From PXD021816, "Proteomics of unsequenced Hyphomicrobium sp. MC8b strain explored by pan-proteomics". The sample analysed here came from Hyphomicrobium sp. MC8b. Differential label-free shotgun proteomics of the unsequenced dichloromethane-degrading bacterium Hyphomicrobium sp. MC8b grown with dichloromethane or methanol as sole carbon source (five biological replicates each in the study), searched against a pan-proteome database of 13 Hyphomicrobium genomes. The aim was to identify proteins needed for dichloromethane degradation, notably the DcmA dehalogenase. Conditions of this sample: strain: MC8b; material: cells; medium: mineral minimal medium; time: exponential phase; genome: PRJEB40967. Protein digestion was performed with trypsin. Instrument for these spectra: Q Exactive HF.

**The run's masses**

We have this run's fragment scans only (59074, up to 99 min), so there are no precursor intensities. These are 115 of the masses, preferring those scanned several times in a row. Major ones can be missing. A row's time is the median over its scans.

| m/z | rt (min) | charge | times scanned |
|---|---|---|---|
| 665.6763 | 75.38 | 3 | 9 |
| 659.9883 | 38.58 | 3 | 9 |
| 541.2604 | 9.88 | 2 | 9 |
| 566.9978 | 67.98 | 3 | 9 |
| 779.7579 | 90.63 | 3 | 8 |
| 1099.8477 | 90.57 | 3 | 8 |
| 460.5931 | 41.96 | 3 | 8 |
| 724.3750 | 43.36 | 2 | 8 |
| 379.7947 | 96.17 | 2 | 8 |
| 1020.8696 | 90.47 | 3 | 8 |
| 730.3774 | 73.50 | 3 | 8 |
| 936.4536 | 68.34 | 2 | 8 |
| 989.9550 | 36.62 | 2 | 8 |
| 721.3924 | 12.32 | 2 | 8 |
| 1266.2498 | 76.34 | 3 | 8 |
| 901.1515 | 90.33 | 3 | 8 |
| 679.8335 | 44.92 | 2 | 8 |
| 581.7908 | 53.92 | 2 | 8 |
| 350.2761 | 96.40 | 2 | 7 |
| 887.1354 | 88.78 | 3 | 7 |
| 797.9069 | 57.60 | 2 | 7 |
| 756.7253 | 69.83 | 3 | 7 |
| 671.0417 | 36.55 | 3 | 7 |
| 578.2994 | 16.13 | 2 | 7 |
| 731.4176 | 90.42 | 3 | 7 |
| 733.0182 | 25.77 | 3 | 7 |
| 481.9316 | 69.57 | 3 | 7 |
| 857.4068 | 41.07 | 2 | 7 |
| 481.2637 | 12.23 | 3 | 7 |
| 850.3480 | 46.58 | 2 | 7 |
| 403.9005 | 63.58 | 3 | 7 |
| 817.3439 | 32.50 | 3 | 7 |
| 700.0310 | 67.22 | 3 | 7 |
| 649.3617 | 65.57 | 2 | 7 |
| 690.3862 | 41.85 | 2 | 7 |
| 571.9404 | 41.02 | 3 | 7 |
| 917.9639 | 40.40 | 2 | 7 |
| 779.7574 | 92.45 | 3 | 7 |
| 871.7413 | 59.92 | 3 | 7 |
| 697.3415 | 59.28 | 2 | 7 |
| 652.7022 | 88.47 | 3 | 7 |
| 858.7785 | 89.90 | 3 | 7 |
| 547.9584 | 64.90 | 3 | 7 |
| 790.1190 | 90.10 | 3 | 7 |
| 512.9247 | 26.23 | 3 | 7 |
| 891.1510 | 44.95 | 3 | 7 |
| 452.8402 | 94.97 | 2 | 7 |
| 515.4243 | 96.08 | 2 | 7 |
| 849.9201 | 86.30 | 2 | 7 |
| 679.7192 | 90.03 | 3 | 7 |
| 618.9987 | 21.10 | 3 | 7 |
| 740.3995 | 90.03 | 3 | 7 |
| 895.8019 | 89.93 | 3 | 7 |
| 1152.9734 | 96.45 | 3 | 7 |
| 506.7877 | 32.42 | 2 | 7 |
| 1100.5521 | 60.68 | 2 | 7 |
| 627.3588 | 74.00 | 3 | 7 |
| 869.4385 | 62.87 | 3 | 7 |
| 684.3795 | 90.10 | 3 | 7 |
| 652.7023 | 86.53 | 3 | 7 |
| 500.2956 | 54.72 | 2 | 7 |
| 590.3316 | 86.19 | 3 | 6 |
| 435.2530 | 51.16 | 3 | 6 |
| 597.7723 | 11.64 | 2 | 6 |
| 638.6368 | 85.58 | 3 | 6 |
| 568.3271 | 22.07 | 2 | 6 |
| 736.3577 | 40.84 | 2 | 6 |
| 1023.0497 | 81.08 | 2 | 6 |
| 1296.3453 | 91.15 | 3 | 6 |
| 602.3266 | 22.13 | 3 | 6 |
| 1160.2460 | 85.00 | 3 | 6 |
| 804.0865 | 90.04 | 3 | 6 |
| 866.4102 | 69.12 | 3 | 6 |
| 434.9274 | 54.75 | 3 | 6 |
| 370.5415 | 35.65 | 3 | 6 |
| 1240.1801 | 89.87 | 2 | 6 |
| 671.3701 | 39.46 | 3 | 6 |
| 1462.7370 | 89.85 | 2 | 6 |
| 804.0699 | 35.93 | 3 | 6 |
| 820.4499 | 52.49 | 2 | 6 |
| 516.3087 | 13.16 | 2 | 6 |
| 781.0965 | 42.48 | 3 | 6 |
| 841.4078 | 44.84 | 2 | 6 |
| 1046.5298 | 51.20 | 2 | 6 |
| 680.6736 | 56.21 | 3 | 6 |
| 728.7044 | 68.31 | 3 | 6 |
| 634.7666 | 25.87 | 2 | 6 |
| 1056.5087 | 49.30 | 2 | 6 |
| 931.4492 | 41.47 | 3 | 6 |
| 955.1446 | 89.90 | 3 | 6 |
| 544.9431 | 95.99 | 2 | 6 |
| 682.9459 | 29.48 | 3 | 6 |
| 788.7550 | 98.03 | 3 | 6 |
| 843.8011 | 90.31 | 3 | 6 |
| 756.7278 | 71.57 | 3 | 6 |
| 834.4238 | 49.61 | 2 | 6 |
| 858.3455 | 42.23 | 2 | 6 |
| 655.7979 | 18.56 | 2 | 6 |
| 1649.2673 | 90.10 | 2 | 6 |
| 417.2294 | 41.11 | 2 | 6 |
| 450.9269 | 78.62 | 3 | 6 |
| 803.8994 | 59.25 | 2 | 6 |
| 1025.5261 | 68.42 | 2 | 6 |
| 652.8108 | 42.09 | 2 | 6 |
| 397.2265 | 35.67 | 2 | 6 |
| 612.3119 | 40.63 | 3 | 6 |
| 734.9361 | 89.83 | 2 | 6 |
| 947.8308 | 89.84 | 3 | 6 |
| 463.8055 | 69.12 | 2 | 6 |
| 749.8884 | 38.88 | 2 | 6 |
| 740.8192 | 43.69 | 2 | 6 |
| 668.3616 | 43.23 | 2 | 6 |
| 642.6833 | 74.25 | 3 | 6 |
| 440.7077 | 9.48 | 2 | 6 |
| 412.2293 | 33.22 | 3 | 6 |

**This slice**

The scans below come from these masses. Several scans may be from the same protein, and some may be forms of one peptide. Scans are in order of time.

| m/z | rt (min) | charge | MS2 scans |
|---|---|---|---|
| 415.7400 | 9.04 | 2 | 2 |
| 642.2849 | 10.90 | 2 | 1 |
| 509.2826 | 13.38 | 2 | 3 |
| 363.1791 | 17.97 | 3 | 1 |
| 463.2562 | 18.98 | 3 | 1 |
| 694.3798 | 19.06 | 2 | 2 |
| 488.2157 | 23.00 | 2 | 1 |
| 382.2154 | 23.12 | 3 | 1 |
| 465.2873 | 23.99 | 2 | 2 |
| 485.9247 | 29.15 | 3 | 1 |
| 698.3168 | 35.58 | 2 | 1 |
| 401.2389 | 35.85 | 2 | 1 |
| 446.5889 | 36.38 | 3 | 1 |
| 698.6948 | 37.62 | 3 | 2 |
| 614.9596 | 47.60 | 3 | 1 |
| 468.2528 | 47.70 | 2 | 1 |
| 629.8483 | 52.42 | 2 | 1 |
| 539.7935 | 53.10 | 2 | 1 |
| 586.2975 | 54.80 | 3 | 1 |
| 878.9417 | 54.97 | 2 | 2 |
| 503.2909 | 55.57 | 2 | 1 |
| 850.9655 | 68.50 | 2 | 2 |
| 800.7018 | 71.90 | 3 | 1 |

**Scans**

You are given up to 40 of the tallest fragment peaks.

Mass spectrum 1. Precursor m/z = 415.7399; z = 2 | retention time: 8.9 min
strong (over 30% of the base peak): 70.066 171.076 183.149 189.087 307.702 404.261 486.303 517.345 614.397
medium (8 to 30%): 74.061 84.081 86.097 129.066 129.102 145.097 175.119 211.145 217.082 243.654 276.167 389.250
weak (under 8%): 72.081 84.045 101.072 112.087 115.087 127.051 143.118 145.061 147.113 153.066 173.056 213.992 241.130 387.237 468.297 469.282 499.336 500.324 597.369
What each peak is: 147.113: y1, 404.261: y3, 517.345: y4, 614.397: y5, 307.702: y5++, 217.082: b2, 129.102: y1-H2O, 387.237: y3-NH3, 499.336: y4-H2O, 597.369: y5-NH3, 74.061: a1, 189.087: a2, 183.149: internal PL-CO, 211.145: internal PL, 70.066: immonium P, 84.081: immonium K-NH3, 86.097: immonium L/I, 112.087: immonium R-NH3
Peptide call: TDPLTRK
P(correct): 0.75
Protein: Parvulin-like PPIase (SAMN04488557_3909, A0A1I7NWB2, Hyphomicrobium facile), if the peptide is right

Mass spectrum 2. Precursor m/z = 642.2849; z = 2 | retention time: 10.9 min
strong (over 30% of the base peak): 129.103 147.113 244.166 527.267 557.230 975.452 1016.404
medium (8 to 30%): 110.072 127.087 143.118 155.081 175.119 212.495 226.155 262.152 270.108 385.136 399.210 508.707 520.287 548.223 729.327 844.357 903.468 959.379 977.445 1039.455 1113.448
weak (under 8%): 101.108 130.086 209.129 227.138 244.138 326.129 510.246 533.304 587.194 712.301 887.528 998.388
What each peak is: 175.119: y1, 399.210: y3, 527.267: y4, 729.327: y6, 844.357: y7, 959.379: y8, 1016.404: y9, 508.707: y9++, 1113.448: y10, 557.230: y10++, 510.246: y4-NH3, 712.301: y6-NH3, 998.388: y9-H2O, 548.223: y10-H2O++, 143.118: a2, 270.108: internal PGD, 385.136: internal PGDD, 587.194: internal PGDDSD, 110.072: immonium H
Peptide call: GLPGDDSDQH(+15.99)AR
P(correct): 0.60
Protein: Exodeoxyribonuclease III (HYPDE_29303, N0BAK2, Hyphomicrobium denitrificans), if the peptide is right

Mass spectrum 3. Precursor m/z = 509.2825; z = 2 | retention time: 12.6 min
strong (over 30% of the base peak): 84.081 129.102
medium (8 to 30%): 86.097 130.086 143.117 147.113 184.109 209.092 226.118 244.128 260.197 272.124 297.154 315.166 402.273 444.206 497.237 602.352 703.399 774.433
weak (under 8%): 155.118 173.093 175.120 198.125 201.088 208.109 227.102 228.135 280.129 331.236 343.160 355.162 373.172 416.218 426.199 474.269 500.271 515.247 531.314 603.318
What each peak is: 147.113: y1, 260.197: y2, 331.236: y3, 402.273: y4, 531.314: y5, 602.352: y6, 703.399: y7, 774.433: y8, 244.128: b2, 315.166: b3, 416.218: b4, 129.102: y1-H2O, 130.086: y1-NH3, 226.118: b2-H2O, 227.102: b2-NH3, 297.154: b3-H2O, 500.271: prec-H2O++, 173.093: internal AT, 201.088: internal AE, 272.124: internal AEA, 343.160: internal AEAA, 373.172: internal ATAE, 84.081: immonium K-NH3, 86.097: immonium L/I
Peptide call: DKATAEAALK
P(correct): 0.99
Protein: Parvulin-like PPIase (SAMN04488557_3909, A0A1I7NWB2, Hyphomicrobium facile)

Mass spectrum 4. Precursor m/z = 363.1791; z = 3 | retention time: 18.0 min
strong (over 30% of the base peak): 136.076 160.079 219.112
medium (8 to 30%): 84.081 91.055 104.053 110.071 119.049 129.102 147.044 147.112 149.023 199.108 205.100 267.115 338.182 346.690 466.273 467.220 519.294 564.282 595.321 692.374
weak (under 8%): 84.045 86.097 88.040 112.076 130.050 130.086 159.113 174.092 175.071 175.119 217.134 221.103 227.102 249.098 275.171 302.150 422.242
What each peak is: 147.112: y1, 466.273: y3, 595.321: y4, 692.374: y5, 346.690: y5++, 129.102: y1-H2O, 130.086: y1-NH3, 338.182: y5-NH3++, 267.115: a2, 199.108: internal TP, 227.102: internal PE, 84.045: immonium E-H2O, 84.081: immonium K-NH3, 104.053: immonium M, 136.076: immonium Y
Peptide call: YMTPEYRK
P(correct): 0.99
Protein: Parvulin-like PPIase (SAMN04488557_3909, A0A1I7NWB2, Hyphomicrobium facile)

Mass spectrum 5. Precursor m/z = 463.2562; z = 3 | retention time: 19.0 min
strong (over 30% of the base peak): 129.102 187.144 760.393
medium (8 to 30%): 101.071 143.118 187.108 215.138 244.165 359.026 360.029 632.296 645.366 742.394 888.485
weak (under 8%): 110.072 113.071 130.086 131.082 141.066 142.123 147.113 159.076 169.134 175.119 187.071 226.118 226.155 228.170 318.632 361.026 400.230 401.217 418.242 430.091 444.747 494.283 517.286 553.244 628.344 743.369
What each peak is: 147.113: y1, 418.242: y3, 645.366: y5, 760.393: y6, 888.485: y7, 444.747: y7++, 494.283: y8++, 215.138: b2, 129.102: y1-H2O, 130.086: y1-NH3, 400.230: y3-H2O, 401.217: y3-NH3, 628.344: y5-NH3, 743.369: y6-NH3, 187.144: a2, 159.076: internal AD-CO, 187.071: internal AD, 228.170: internal VK, 101.071: immonium Q
Peptide call: TLADVKDQVRDK
P(correct): 0.99
Protein: Parvulin-like PPIase (SAMN04488557_3909, A0A1I7NWB2, Hyphomicrobium facile)

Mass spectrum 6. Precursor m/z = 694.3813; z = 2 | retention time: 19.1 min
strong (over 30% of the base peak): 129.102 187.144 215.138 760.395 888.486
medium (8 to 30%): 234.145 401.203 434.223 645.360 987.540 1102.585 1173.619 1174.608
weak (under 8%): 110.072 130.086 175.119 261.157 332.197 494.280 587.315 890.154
The same neutral mass as scan 5, in a different charge state and at about the same time. Recurring here: that scan's b2, y5, y6, y7 and y8++.
What each peak is: 645.360: y5, 760.395: y6, 888.486: y7, 987.540: y8, 494.280: y8++, 1102.585: y9, 1173.619: y10, 587.315: y10++, 215.138: b2, 401.203: b4, 129.102: y1-H2O, 130.086: y1-NH3, 187.144: a2
Peptide call: TLADVKDQVRDK
P(correct): 0.99
Protein: Parvulin-like PPIase (SAMN04488557_3909, A0A1I7NWB2, Hyphomicrobium facile)

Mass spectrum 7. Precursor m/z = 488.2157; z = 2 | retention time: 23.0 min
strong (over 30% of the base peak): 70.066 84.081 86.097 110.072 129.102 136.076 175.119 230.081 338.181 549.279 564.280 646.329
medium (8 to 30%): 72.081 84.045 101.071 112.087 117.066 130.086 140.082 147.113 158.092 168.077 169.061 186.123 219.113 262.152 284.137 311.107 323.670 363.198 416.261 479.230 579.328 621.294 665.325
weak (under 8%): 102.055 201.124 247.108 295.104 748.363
What each peak is: 175.119: y1, 338.181: y2, 564.280: y4, 665.325: y5, 311.107: b2, 158.092: y1-NH3, 748.363: y6-CH4SO, 247.108: b2-CH4SO, 70.066: immonium P, 84.045: immonium E-H2O, 102.055: immonium E, 112.087: immonium R-NH3, 136.076: immonium Y
Peptide call: YM(+15.99)TPEYR
P(correct): 0.95
Protein: Parvulin-like PPIase (SAMN04488557_3909, A0A1I7NWB2, Hyphomicrobium facile)

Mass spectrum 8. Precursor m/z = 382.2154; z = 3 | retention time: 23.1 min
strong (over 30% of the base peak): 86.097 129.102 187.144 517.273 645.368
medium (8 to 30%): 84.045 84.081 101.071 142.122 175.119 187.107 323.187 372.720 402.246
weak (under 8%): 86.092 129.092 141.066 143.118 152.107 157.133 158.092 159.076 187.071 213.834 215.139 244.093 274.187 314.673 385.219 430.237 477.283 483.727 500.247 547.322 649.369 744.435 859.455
Against scan 5, this peptide measures about 243.12 Da lighter. Shared peaks include scan 5's b2. Shifted by that mass, divided by the ion's charge: scan 5's y3 to 175.119 (y1 here), y5 to 402.246 (y3 here), y6 to 517.273 (y4 here), y7 to 645.368 (y5 here), y7++ to 323.187 (y5++ here).
What each peak is: 175.119: y1, 274.187: y2, 402.246: y3, 517.273: y4, 645.368: y5, 323.187: y5++, 744.435: y6, 372.720: y6++, 859.455: y7, 430.237: y7++, 215.139: b2, 158.092: y1-NH3, 385.219: y3-NH3, 500.247: y4-NH3, 314.673: y5-NH3++, 187.144: a2, 159.076: internal AD-CO, 187.071: internal AD, 244.093: internal DQ, 84.045: immonium Q-NH3, 84.081: immonium K-NH3, 86.097: immonium L/I, 101.071: immonium Q
Peptide call: TLADVKDQVR
P(correct): 0.99
Protein: Parvulin-like PPIase (SAMN04488557_3909, A0A1I7NWB2, Hyphomicrobium facile)

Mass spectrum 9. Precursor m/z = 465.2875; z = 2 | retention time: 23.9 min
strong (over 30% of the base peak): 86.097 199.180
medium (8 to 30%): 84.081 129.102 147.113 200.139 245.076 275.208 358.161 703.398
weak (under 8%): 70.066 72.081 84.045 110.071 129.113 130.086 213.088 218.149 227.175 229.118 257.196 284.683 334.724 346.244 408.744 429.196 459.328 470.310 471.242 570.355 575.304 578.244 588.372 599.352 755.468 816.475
What each peak is: 147.113: y1, 275.208: y2, 346.244: y3, 459.328: y4, 588.372: y5, 703.398: y6, 816.475: y7, 408.744: y7++, 227.175: b2, 471.242: b4, 129.102: y1-H2O, 130.086: y1-NH3, 257.196: y2-H2O, 570.355: y5-H2O, 199.180: a2, 200.139: internal AK, 229.118: internal ID, 245.076: internal DE, 358.161: internal IDE, 429.196: internal DELA, 84.045: immonium E-H2O, 84.081: immonium K-NH3, 86.097: immonium L/I
Peptide call: LIDELAKK
P(correct): 0.50
Competing matches: LLDELAKK - 0.50
Mass alone cannot separate the I and L versions.
Protein: a variant or close relative of Parvulin-like PPIase (SAMN04488557_3909, A0A1I7NWB2, Hyphomicrobium facile)

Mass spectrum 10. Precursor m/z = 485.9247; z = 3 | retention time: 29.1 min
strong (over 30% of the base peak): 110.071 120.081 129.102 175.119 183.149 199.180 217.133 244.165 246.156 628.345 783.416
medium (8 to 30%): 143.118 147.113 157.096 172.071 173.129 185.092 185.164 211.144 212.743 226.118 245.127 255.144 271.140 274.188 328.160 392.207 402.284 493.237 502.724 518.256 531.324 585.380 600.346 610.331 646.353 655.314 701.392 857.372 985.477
What each peak is: 147.113: y1, 402.284: y3, 531.324: y4, 646.353: y5, 783.416: y6, 392.207: y6++, 985.477: y8, 493.237: y8++, 129.102: y1-H2O, 628.345: y5-H2O, 199.180: a2, 110.071: immonium H, 120.081: immonium F
Peptide call: ILPFSDHDEVRK
P(correct): 0.99

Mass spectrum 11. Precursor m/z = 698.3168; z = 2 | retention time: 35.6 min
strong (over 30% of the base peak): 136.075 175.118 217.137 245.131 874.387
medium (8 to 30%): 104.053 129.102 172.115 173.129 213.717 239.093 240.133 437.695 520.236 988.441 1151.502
What each peak is: 175.118: y1, 520.236: y4, 874.387: y7, 437.695: y7++, 988.441: y8, 1151.502: y9, 245.131: b2, 217.137: a2, 104.053: immonium M, 136.075: immonium Y
Peptide call: MLYNPQETEDR
P(correct): 0.85
Protein: UPF0056 membrane protein (SAMN04488557_0201, A0A1I7MTZ9, Hyphomicrobium facile)

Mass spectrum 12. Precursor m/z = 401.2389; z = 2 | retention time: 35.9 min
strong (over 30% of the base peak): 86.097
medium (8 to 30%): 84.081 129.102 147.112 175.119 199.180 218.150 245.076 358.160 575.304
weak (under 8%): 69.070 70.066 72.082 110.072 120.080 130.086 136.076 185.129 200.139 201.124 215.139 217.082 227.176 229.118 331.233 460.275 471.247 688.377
What each peak is: 147.112: y1, 218.150: y2, 331.233: y3, 460.275: y4, 575.304: y5, 688.377: y6, 227.176: b2, 471.247: b4, 129.102: y1-H2O, 130.086: y1-NH3, 200.139: y2-H2O, 201.124: y2-NH3, 199.180: a2, 185.129: internal LA, 217.082: internal DE-CO, 229.118: internal ID, 245.076: internal DE, 358.160: internal IDE, 84.081: immonium K-NH3, 86.097: immonium L/I
Peptide call: LIDELAK
P(correct): 0.50
Competing matches: LLDELAK - 0.50
Mass alone cannot separate the I and L versions.
Protein: a variant or close relative of Parvulin-like PPIase (SAMN04488557_3909, A0A1I7NWB2, Hyphomicrobium facile)

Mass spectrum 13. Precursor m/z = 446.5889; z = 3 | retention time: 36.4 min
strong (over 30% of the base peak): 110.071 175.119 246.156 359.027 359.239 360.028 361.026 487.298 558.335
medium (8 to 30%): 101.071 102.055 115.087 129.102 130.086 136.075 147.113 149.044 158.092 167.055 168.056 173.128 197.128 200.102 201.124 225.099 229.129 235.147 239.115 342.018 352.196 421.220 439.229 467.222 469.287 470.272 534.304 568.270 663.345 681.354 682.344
What each peak is: 175.119: y1, 246.156: y2, 359.239: y3, 487.298: y4, 558.335: y5, 352.196: b3, 439.229: b4, 681.354: b6, 158.092: y1-NH3, 229.129: y2-NH3, 469.287: y4-H2O, 470.272: y4-NH3, 197.128: b2-H2O, 421.220: b4-H2O, 534.304: b5-H2O, 663.345: b6-H2O, 173.128: internal SL-CO, 200.102: internal AQ, 201.124: internal SL, 225.099: internal HS, 239.115: internal TH, 467.222: internal HSLE, 101.071: immonium Q, 102.055: immonium E, 110.071: immonium H
Peptide call: LTHSLEVAQIAR
P(correct): 0.99
Protein: Deoxyguanosinetriphosphate triphosphohydrolase-like protein (SAMN04488557_1826, A0A1I7NEI2, Hyphomicrobium facile)

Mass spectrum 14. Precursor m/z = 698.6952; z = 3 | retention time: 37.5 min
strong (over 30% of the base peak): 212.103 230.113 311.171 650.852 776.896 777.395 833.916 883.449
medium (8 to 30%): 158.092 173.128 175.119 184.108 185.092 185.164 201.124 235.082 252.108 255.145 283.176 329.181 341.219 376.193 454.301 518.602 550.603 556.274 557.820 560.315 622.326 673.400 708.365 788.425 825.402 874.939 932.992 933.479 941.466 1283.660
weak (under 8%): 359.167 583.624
What each peak is: 175.119: y1, 376.193: y4, 560.315: y6, 673.400: y7, 788.425: y8, 557.820: y11++, 650.852: y13++, 708.365: y14++, 776.896: y15++, 833.916: y16++, 883.449: y17++, 932.992: y18++, 622.326: y18+++, 230.113: b3, 329.181: b4, 158.092: y1-NH3, 359.167: y4-NH3, 1283.660: y13-NH3, 825.402: y16-NH3++, 874.939: y17-NH3++, 212.103: b3-H2O, 311.171: b4-H2O, 173.128: internal TV-CO, 201.124: internal TV, 252.108: internal NH, 777.395: y15++ isotope
Peptide call: GATVVNHDGEGVR(+14.02)DIAISGGR
P(correct): 0.70
Competing matches: GATVVNHDGEGVRD(+14.02)IAISGGR - 0.10
The site of the modification is ambiguous.

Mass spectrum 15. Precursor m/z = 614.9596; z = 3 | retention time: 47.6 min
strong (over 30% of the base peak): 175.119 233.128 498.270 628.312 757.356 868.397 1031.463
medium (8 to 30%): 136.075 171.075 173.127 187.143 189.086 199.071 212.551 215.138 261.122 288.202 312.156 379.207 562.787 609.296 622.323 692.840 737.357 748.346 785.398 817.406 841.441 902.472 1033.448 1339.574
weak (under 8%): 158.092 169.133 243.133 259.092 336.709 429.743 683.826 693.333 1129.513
What each peak is: 175.119: y1, 336.709: y5++, 429.743: y7++, 498.270: y8++, 562.787: y9++, 628.312: y10++, 692.840: y11++, 757.356: y12++, 158.092: y1-NH3, 841.441: y7-NH3, 683.826: y11-H2O++, 748.346: y12-H2O++, 199.071: b2-H2O, 312.156: b3-H2O, 189.086: a2, 215.138: internal IE-CO, 243.133: internal IE, 259.092: internal EE
Peptide call: ESIEEMEHADRLIDR
P(correct): 0.99
Further peaks fit a co-eluting peptide: VPYMQTEGFR (2+), giving 379.207: y3, 609.296: y5, 737.357: y6, 868.397: y7, 1031.463: y8

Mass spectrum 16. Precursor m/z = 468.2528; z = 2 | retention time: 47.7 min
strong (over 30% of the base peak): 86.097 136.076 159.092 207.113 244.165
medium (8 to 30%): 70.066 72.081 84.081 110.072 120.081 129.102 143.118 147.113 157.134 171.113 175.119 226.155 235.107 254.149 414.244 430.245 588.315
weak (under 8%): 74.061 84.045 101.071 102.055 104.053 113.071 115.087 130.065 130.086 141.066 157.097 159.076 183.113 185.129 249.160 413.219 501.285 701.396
What each peak is: 147.113: y1, 244.165: y2, 430.245: y3, 501.285: y4, 588.315: y5, 701.396: y6, 235.107: b2, 129.102: y1-H2O, 130.086: y1-NH3, 226.155: y2-H2O, 413.219: y3-NH3, 207.113: a2, 141.066: internal SA-H2O, 159.076: internal SA, 70.066: immonium P, 84.081: immonium K-NH3, 86.097: immonium L/I, 136.076: immonium Y, 159.092: immonium W
Peptide call: AYISAWPK
P(correct): 0.99
Protein: Invasion associated locus B (IalB) protein (SAMN04488557_3261, A0A1I7NSH3, Hyphomicrobium facile)

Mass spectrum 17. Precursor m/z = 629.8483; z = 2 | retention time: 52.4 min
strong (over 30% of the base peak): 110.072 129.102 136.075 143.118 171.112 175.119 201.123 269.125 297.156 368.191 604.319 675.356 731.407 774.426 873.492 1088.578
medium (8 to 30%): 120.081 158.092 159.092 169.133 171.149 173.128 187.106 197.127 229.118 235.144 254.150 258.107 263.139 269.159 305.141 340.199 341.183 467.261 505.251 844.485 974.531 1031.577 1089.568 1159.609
What each peak is: 175.119: y1, 505.251: y4, 604.319: y5, 675.356: y6, 774.426: y7, 873.492: y8, 974.531: y9, 1088.578: y11, 1159.609: y12, 171.112: b2, 158.092: y1-NH3, 368.191: b5-H2O, 467.261: b6-H2O, 143.118: a2, 173.128: internal TV-CO, 187.106: internal VS, 201.123: internal TV, 159.092: immonium W
Peptide call: VAGGTVVAVSGWR
P(correct): 0.99
Protein: UPF0056 membrane protein (SAMN04488557_0201, A0A1I7MTZ9, Hyphomicrobium facile)

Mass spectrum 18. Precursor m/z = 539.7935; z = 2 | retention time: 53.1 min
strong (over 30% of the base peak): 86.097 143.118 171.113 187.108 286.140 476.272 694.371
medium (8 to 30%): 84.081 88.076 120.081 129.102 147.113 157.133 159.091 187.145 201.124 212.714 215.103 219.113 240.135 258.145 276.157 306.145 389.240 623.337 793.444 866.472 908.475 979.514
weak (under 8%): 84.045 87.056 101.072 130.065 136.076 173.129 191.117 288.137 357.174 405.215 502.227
What each peak is: 147.113: y1, 276.157: y2, 389.240: y3, 476.272: y4, 623.337: y5, 694.371: y6, 793.444: y7, 908.475: y8, 979.514: y9, 171.113: b2, 286.140: b3, 129.102: y1-H2O, 143.118: a2, 258.145: a3, 173.129: internal SL-CO, 187.108: internal DV-CO, 191.117: internal AF-CO, 201.124: internal SL, 215.103: internal DV, 219.113: internal AF, 288.137: internal AFS-H2O, 306.145: internal AFS, 357.174: internal ADVA, 405.215: internal VAFS, 84.045: immonium E-H2O, 84.081: immonium K-NH3, 86.097: immonium L/I, 120.081: immonium F
Peptide call: VADVAFSLEK
P(correct): 0.99
Protein: a variant or close relative of Parvulin-like PPIase (SAMN04488557_3909, A0A1I7NWB2, Hyphomicrobium facile)

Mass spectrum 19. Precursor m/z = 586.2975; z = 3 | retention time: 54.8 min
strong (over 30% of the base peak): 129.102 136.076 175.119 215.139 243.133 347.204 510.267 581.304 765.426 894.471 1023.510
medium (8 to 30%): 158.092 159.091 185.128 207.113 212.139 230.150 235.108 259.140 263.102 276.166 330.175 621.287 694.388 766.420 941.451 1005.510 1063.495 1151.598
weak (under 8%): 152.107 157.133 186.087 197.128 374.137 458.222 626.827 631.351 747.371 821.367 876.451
What each peak is: 175.119: y1, 276.166: y2, 347.204: y3, 510.267: y4, 581.304: y5, 694.388: y6, 765.426: y7, 894.471: y8, 1023.510: y9, 1151.598: y10, 626.827: y11++, 243.133: b2, 1063.495: b9, 158.092: y1-NH3, 259.140: y2-NH3, 330.175: y3-NH3, 876.451: y8-H2O, 215.139: a2, 157.133: internal AI-CO, 185.128: internal AI, 207.113: internal AY-CO, 212.139: internal TK-H2O, 230.150: internal TK, 235.108: internal AY, 263.102: internal FD, 458.222: internal KEEA, 136.076: immonium Y
Peptide call: LEFDTKEEAIAYATR
P(correct): 0.99
Protein: ETC complex I subunit conserved region (HYPDE_32443, N0BCB3, Hyphomicrobium denitrificans)

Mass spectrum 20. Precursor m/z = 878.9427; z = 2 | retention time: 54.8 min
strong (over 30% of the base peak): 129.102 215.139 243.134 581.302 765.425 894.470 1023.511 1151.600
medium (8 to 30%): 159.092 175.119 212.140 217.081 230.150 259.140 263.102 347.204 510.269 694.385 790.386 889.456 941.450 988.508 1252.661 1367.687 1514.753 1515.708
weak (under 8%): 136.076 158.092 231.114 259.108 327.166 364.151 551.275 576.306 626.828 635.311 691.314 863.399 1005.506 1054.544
Same neutral mass as scan 19, at another charge and at about the same time. Shared peaks include that scan's y4, y5, y6, y7, y8, y9, y10 and y11++.
What each peak is: 175.119: y1, 347.204: y3, 510.269: y4, 581.302: y5, 694.385: y6, 765.425: y7, 894.470: y8, 1023.511: y9, 1151.600: y10, 576.306: y10++, 1252.661: y11, 626.828: y11++, 1367.687: y12, 1514.753: y13, 243.134: b2, 863.399: b7, 158.092: y1-NH3, 259.140: y2-NH3, 1005.506: y9-H2O, 215.139: a2, 212.140: internal TK-H2O, 217.081: internal DT, 230.150: internal TK, 263.102: internal FD, 364.151: internal FDT, 136.076: immonium Y
Peptide call: LEFDTKEEAIAYATR
P(correct): 0.99
Protein: ETC complex I subunit conserved region (HYPDE_32443, N0BCB3, Hyphomicrobium denitrificans)

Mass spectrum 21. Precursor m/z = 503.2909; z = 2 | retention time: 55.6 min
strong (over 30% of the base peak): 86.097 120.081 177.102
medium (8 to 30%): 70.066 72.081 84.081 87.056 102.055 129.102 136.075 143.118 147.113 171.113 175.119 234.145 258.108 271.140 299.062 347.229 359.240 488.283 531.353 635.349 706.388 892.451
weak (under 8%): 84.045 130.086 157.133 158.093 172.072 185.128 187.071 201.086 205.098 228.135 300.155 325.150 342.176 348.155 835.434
What each peak is: 147.113: y1, 234.145: y2, 347.229: y3, 531.353: y5, 205.098: b2, 129.102: y1-H2O, 130.086: y1-NH3, 177.102: a2, 157.133: internal AI-CO, 172.072: internal NG, 185.128: internal AI, 228.135: internal GVA, 271.140: internal NGV, 342.176: internal NGVA, 72.081: immonium V, 84.081: immonium K-NH3, 86.097: immonium L/I, 87.056: immonium N, 120.081: immonium F
Peptide call: GFNGVAILSK
P(correct): 0.70
Competing matches: GFNGVALLSK - 0.30
Mass alone cannot separate the I and L versions.
Protein: Exodeoxyribonuclease III (HYPDE_29303, N0BAK2, Hyphomicrobium denitrificans)
Further peaks fit a co-eluting peptide: LGEAFEALR (2+), giving 171.113: b2, 175.119: y1, 300.155: b3, 359.240: y3, 488.283: y4, 635.349: y5, 706.388: y6, 835.434: y7, 892.451: y8

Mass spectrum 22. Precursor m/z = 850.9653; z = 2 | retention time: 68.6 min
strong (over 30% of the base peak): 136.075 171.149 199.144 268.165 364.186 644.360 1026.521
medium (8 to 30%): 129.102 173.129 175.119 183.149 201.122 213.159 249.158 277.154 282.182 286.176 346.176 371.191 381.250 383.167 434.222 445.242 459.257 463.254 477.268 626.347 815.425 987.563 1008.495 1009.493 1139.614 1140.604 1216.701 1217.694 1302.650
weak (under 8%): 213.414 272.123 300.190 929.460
What each peak is: 434.222: y4, 644.360: y6, 815.425: y8, 929.460: y9, 1026.521: y10, 1139.614: y11, 199.144: b2, 286.176: b3, 129.102: y1-H2O, 626.347: y6-H2O, 1009.493: y10-NH3, 268.165: b3-H2O, 381.250: b4-H2O, 171.149: a2, 173.129: internal SL-CO, 201.122: internal SL, 249.158: internal LY-CO, 277.154: internal LY, 282.182: internal VSL-H2O, 300.190: internal VSL, 346.176: internal SLY-H2O, 364.186: internal SLY, 383.167: internal PNGN, 463.254: internal VSLY, 477.268: internal SLYL, 136.075: immonium Y
Peptide call: VVSLYLPNGNPIGTEK
P(correct): 0.99
Protein: Exodeoxyribonuclease III (HYPDE_29303, N0BAK2, Hyphomicrobium denitrificans)

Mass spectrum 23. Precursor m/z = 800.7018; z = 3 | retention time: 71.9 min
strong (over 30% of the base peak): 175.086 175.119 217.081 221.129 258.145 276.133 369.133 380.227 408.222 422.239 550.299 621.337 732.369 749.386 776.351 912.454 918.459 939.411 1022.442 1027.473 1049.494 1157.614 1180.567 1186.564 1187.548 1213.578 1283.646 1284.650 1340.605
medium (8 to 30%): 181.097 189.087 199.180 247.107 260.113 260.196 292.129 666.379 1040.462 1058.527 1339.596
What each peak is: 422.239: y3, 550.299: y5, 621.337: y6, 749.386: y7, 912.454: y8, 1027.473: y9, 1213.578: y10, 369.133: b3, 776.351: b8, 939.411: b9, 1040.462: b10, 1187.548: b11, 258.145: y2-NH3, 732.369: y7-NH3, 1022.442: b10-H2O, 276.133: internal FQ, 292.129: internal YQ, 408.222: internal PGPGV
Peptide call: AC(+57.02)HPGPGVYTFWDYQAGAFQK
P(correct): 0.99
Protein: Exodeoxyribonuclease III (HYPDE_29303, N0BAK2, Hyphomicrobium denitrificans)

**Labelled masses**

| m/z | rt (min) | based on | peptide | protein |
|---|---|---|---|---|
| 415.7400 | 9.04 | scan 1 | TDPLTRK (uncertain) | Parvulin-like PPIase (A0A1I7NWB2), if the peptide is right |
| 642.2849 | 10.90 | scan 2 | GLPGDDSDQH(+15.99)AR (uncertain) | Exodeoxyribonuclease III (N0BAK2), if the peptide is right |
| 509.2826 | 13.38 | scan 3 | DKATAEAALK | Parvulin-like PPIase (A0A1I7NWB2) |
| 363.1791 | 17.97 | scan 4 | YMTPEYRK | Parvulin-like PPIase (A0A1I7NWB2) |
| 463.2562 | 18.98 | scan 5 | TLADVKDQVRDK | Parvulin-like PPIase (A0A1I7NWB2) |
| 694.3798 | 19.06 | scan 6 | TLADVKDQVRDK | Parvulin-like PPIase (A0A1I7NWB2) |
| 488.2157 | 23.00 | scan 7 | YM(+15.99)TPEYR | Parvulin-like PPIase (A0A1I7NWB2) |
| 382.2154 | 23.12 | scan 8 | TLADVKDQVR | Parvulin-like PPIase (A0A1I7NWB2) |
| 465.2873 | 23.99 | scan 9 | LIDELAKK (I or L uncertain) | a variant or close relative of Parvulin-like PPIase (A0A1I7NWB2) |
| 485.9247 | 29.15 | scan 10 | ILPFSDHDEVRK | - |
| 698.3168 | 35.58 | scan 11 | MLYNPQETEDR | UPF0056 membrane protein (A0A1I7MTZ9) |
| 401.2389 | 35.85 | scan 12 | LIDELAK (I or L uncertain) | a variant or close relative of Parvulin-like PPIase (A0A1I7NWB2) |
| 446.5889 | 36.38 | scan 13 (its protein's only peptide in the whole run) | LTHSLEVAQIAR | Deoxyguanosinetriphosphate triphosphohydrolase-like protein (A0A1I7NEI2) (rests on one peptide) |
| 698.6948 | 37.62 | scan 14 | GATVVNHDGEGVR(+14.02)DIAISGGR (uncertain) | - |
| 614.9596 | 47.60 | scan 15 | ESIEEMEHADRLIDR | - |
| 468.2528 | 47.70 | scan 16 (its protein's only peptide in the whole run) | AYISAWPK | Invasion associated locus B (IalB) protein (A0A1I7NSH3) (rests on one peptide) |
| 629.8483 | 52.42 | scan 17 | VAGGTVVAVSGWR | UPF0056 membrane protein (A0A1I7MTZ9) |
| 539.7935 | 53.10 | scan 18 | VADVAFSLEK | a variant or close relative of Parvulin-like PPIase (A0A1I7NWB2) |
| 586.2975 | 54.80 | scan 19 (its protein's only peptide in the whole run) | LEFDTKEEAIAYATR | ETC complex I subunit conserved region (N0BCB3) (rests on one peptide) |
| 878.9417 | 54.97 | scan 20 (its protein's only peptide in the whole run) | LEFDTKEEAIAYATR | ETC complex I subunit conserved region (N0BCB3) (rests on one peptide) |
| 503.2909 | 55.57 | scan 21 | GFNGVAILSK (I or L uncertain) | Exodeoxyribonuclease III (N0BAK2) |
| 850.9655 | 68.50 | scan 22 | VVSLYLPNGNPIGTEK | Exodeoxyribonuclease III (N0BAK2) |
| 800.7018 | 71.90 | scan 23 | AC(+57.02)HPGPGVYTFWDYQAGAFQK | Exodeoxyribonuclease III (N0BAK2) |

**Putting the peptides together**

- Scans 3, 4, 5, 6, 7, 8, 9, 12 and 18: 8 peptides of Parvulin-like PPIase (SAMN04488557_3909, A0A1I7NWB2, Hyphomicrobium facile) or of its close relatives. Scan 1 may belong here too.
- Scans 11 and 17: 2 peptides of UPF0056 membrane protein (SAMN04488557_0201, A0A1I7MTZ9, Hyphomicrobium facile). These scans cover residues 81-104 of its 227 residues.
- Scans 21, 22 and 23: 3 peptides of Exodeoxyribonuclease III (HYPDE_29303, N0BAK2, Hyphomicrobium denitrificans). These scans cover residues 61-70, 105-120 and 194-214 of its 260 residues. Scan 2 may belong here too.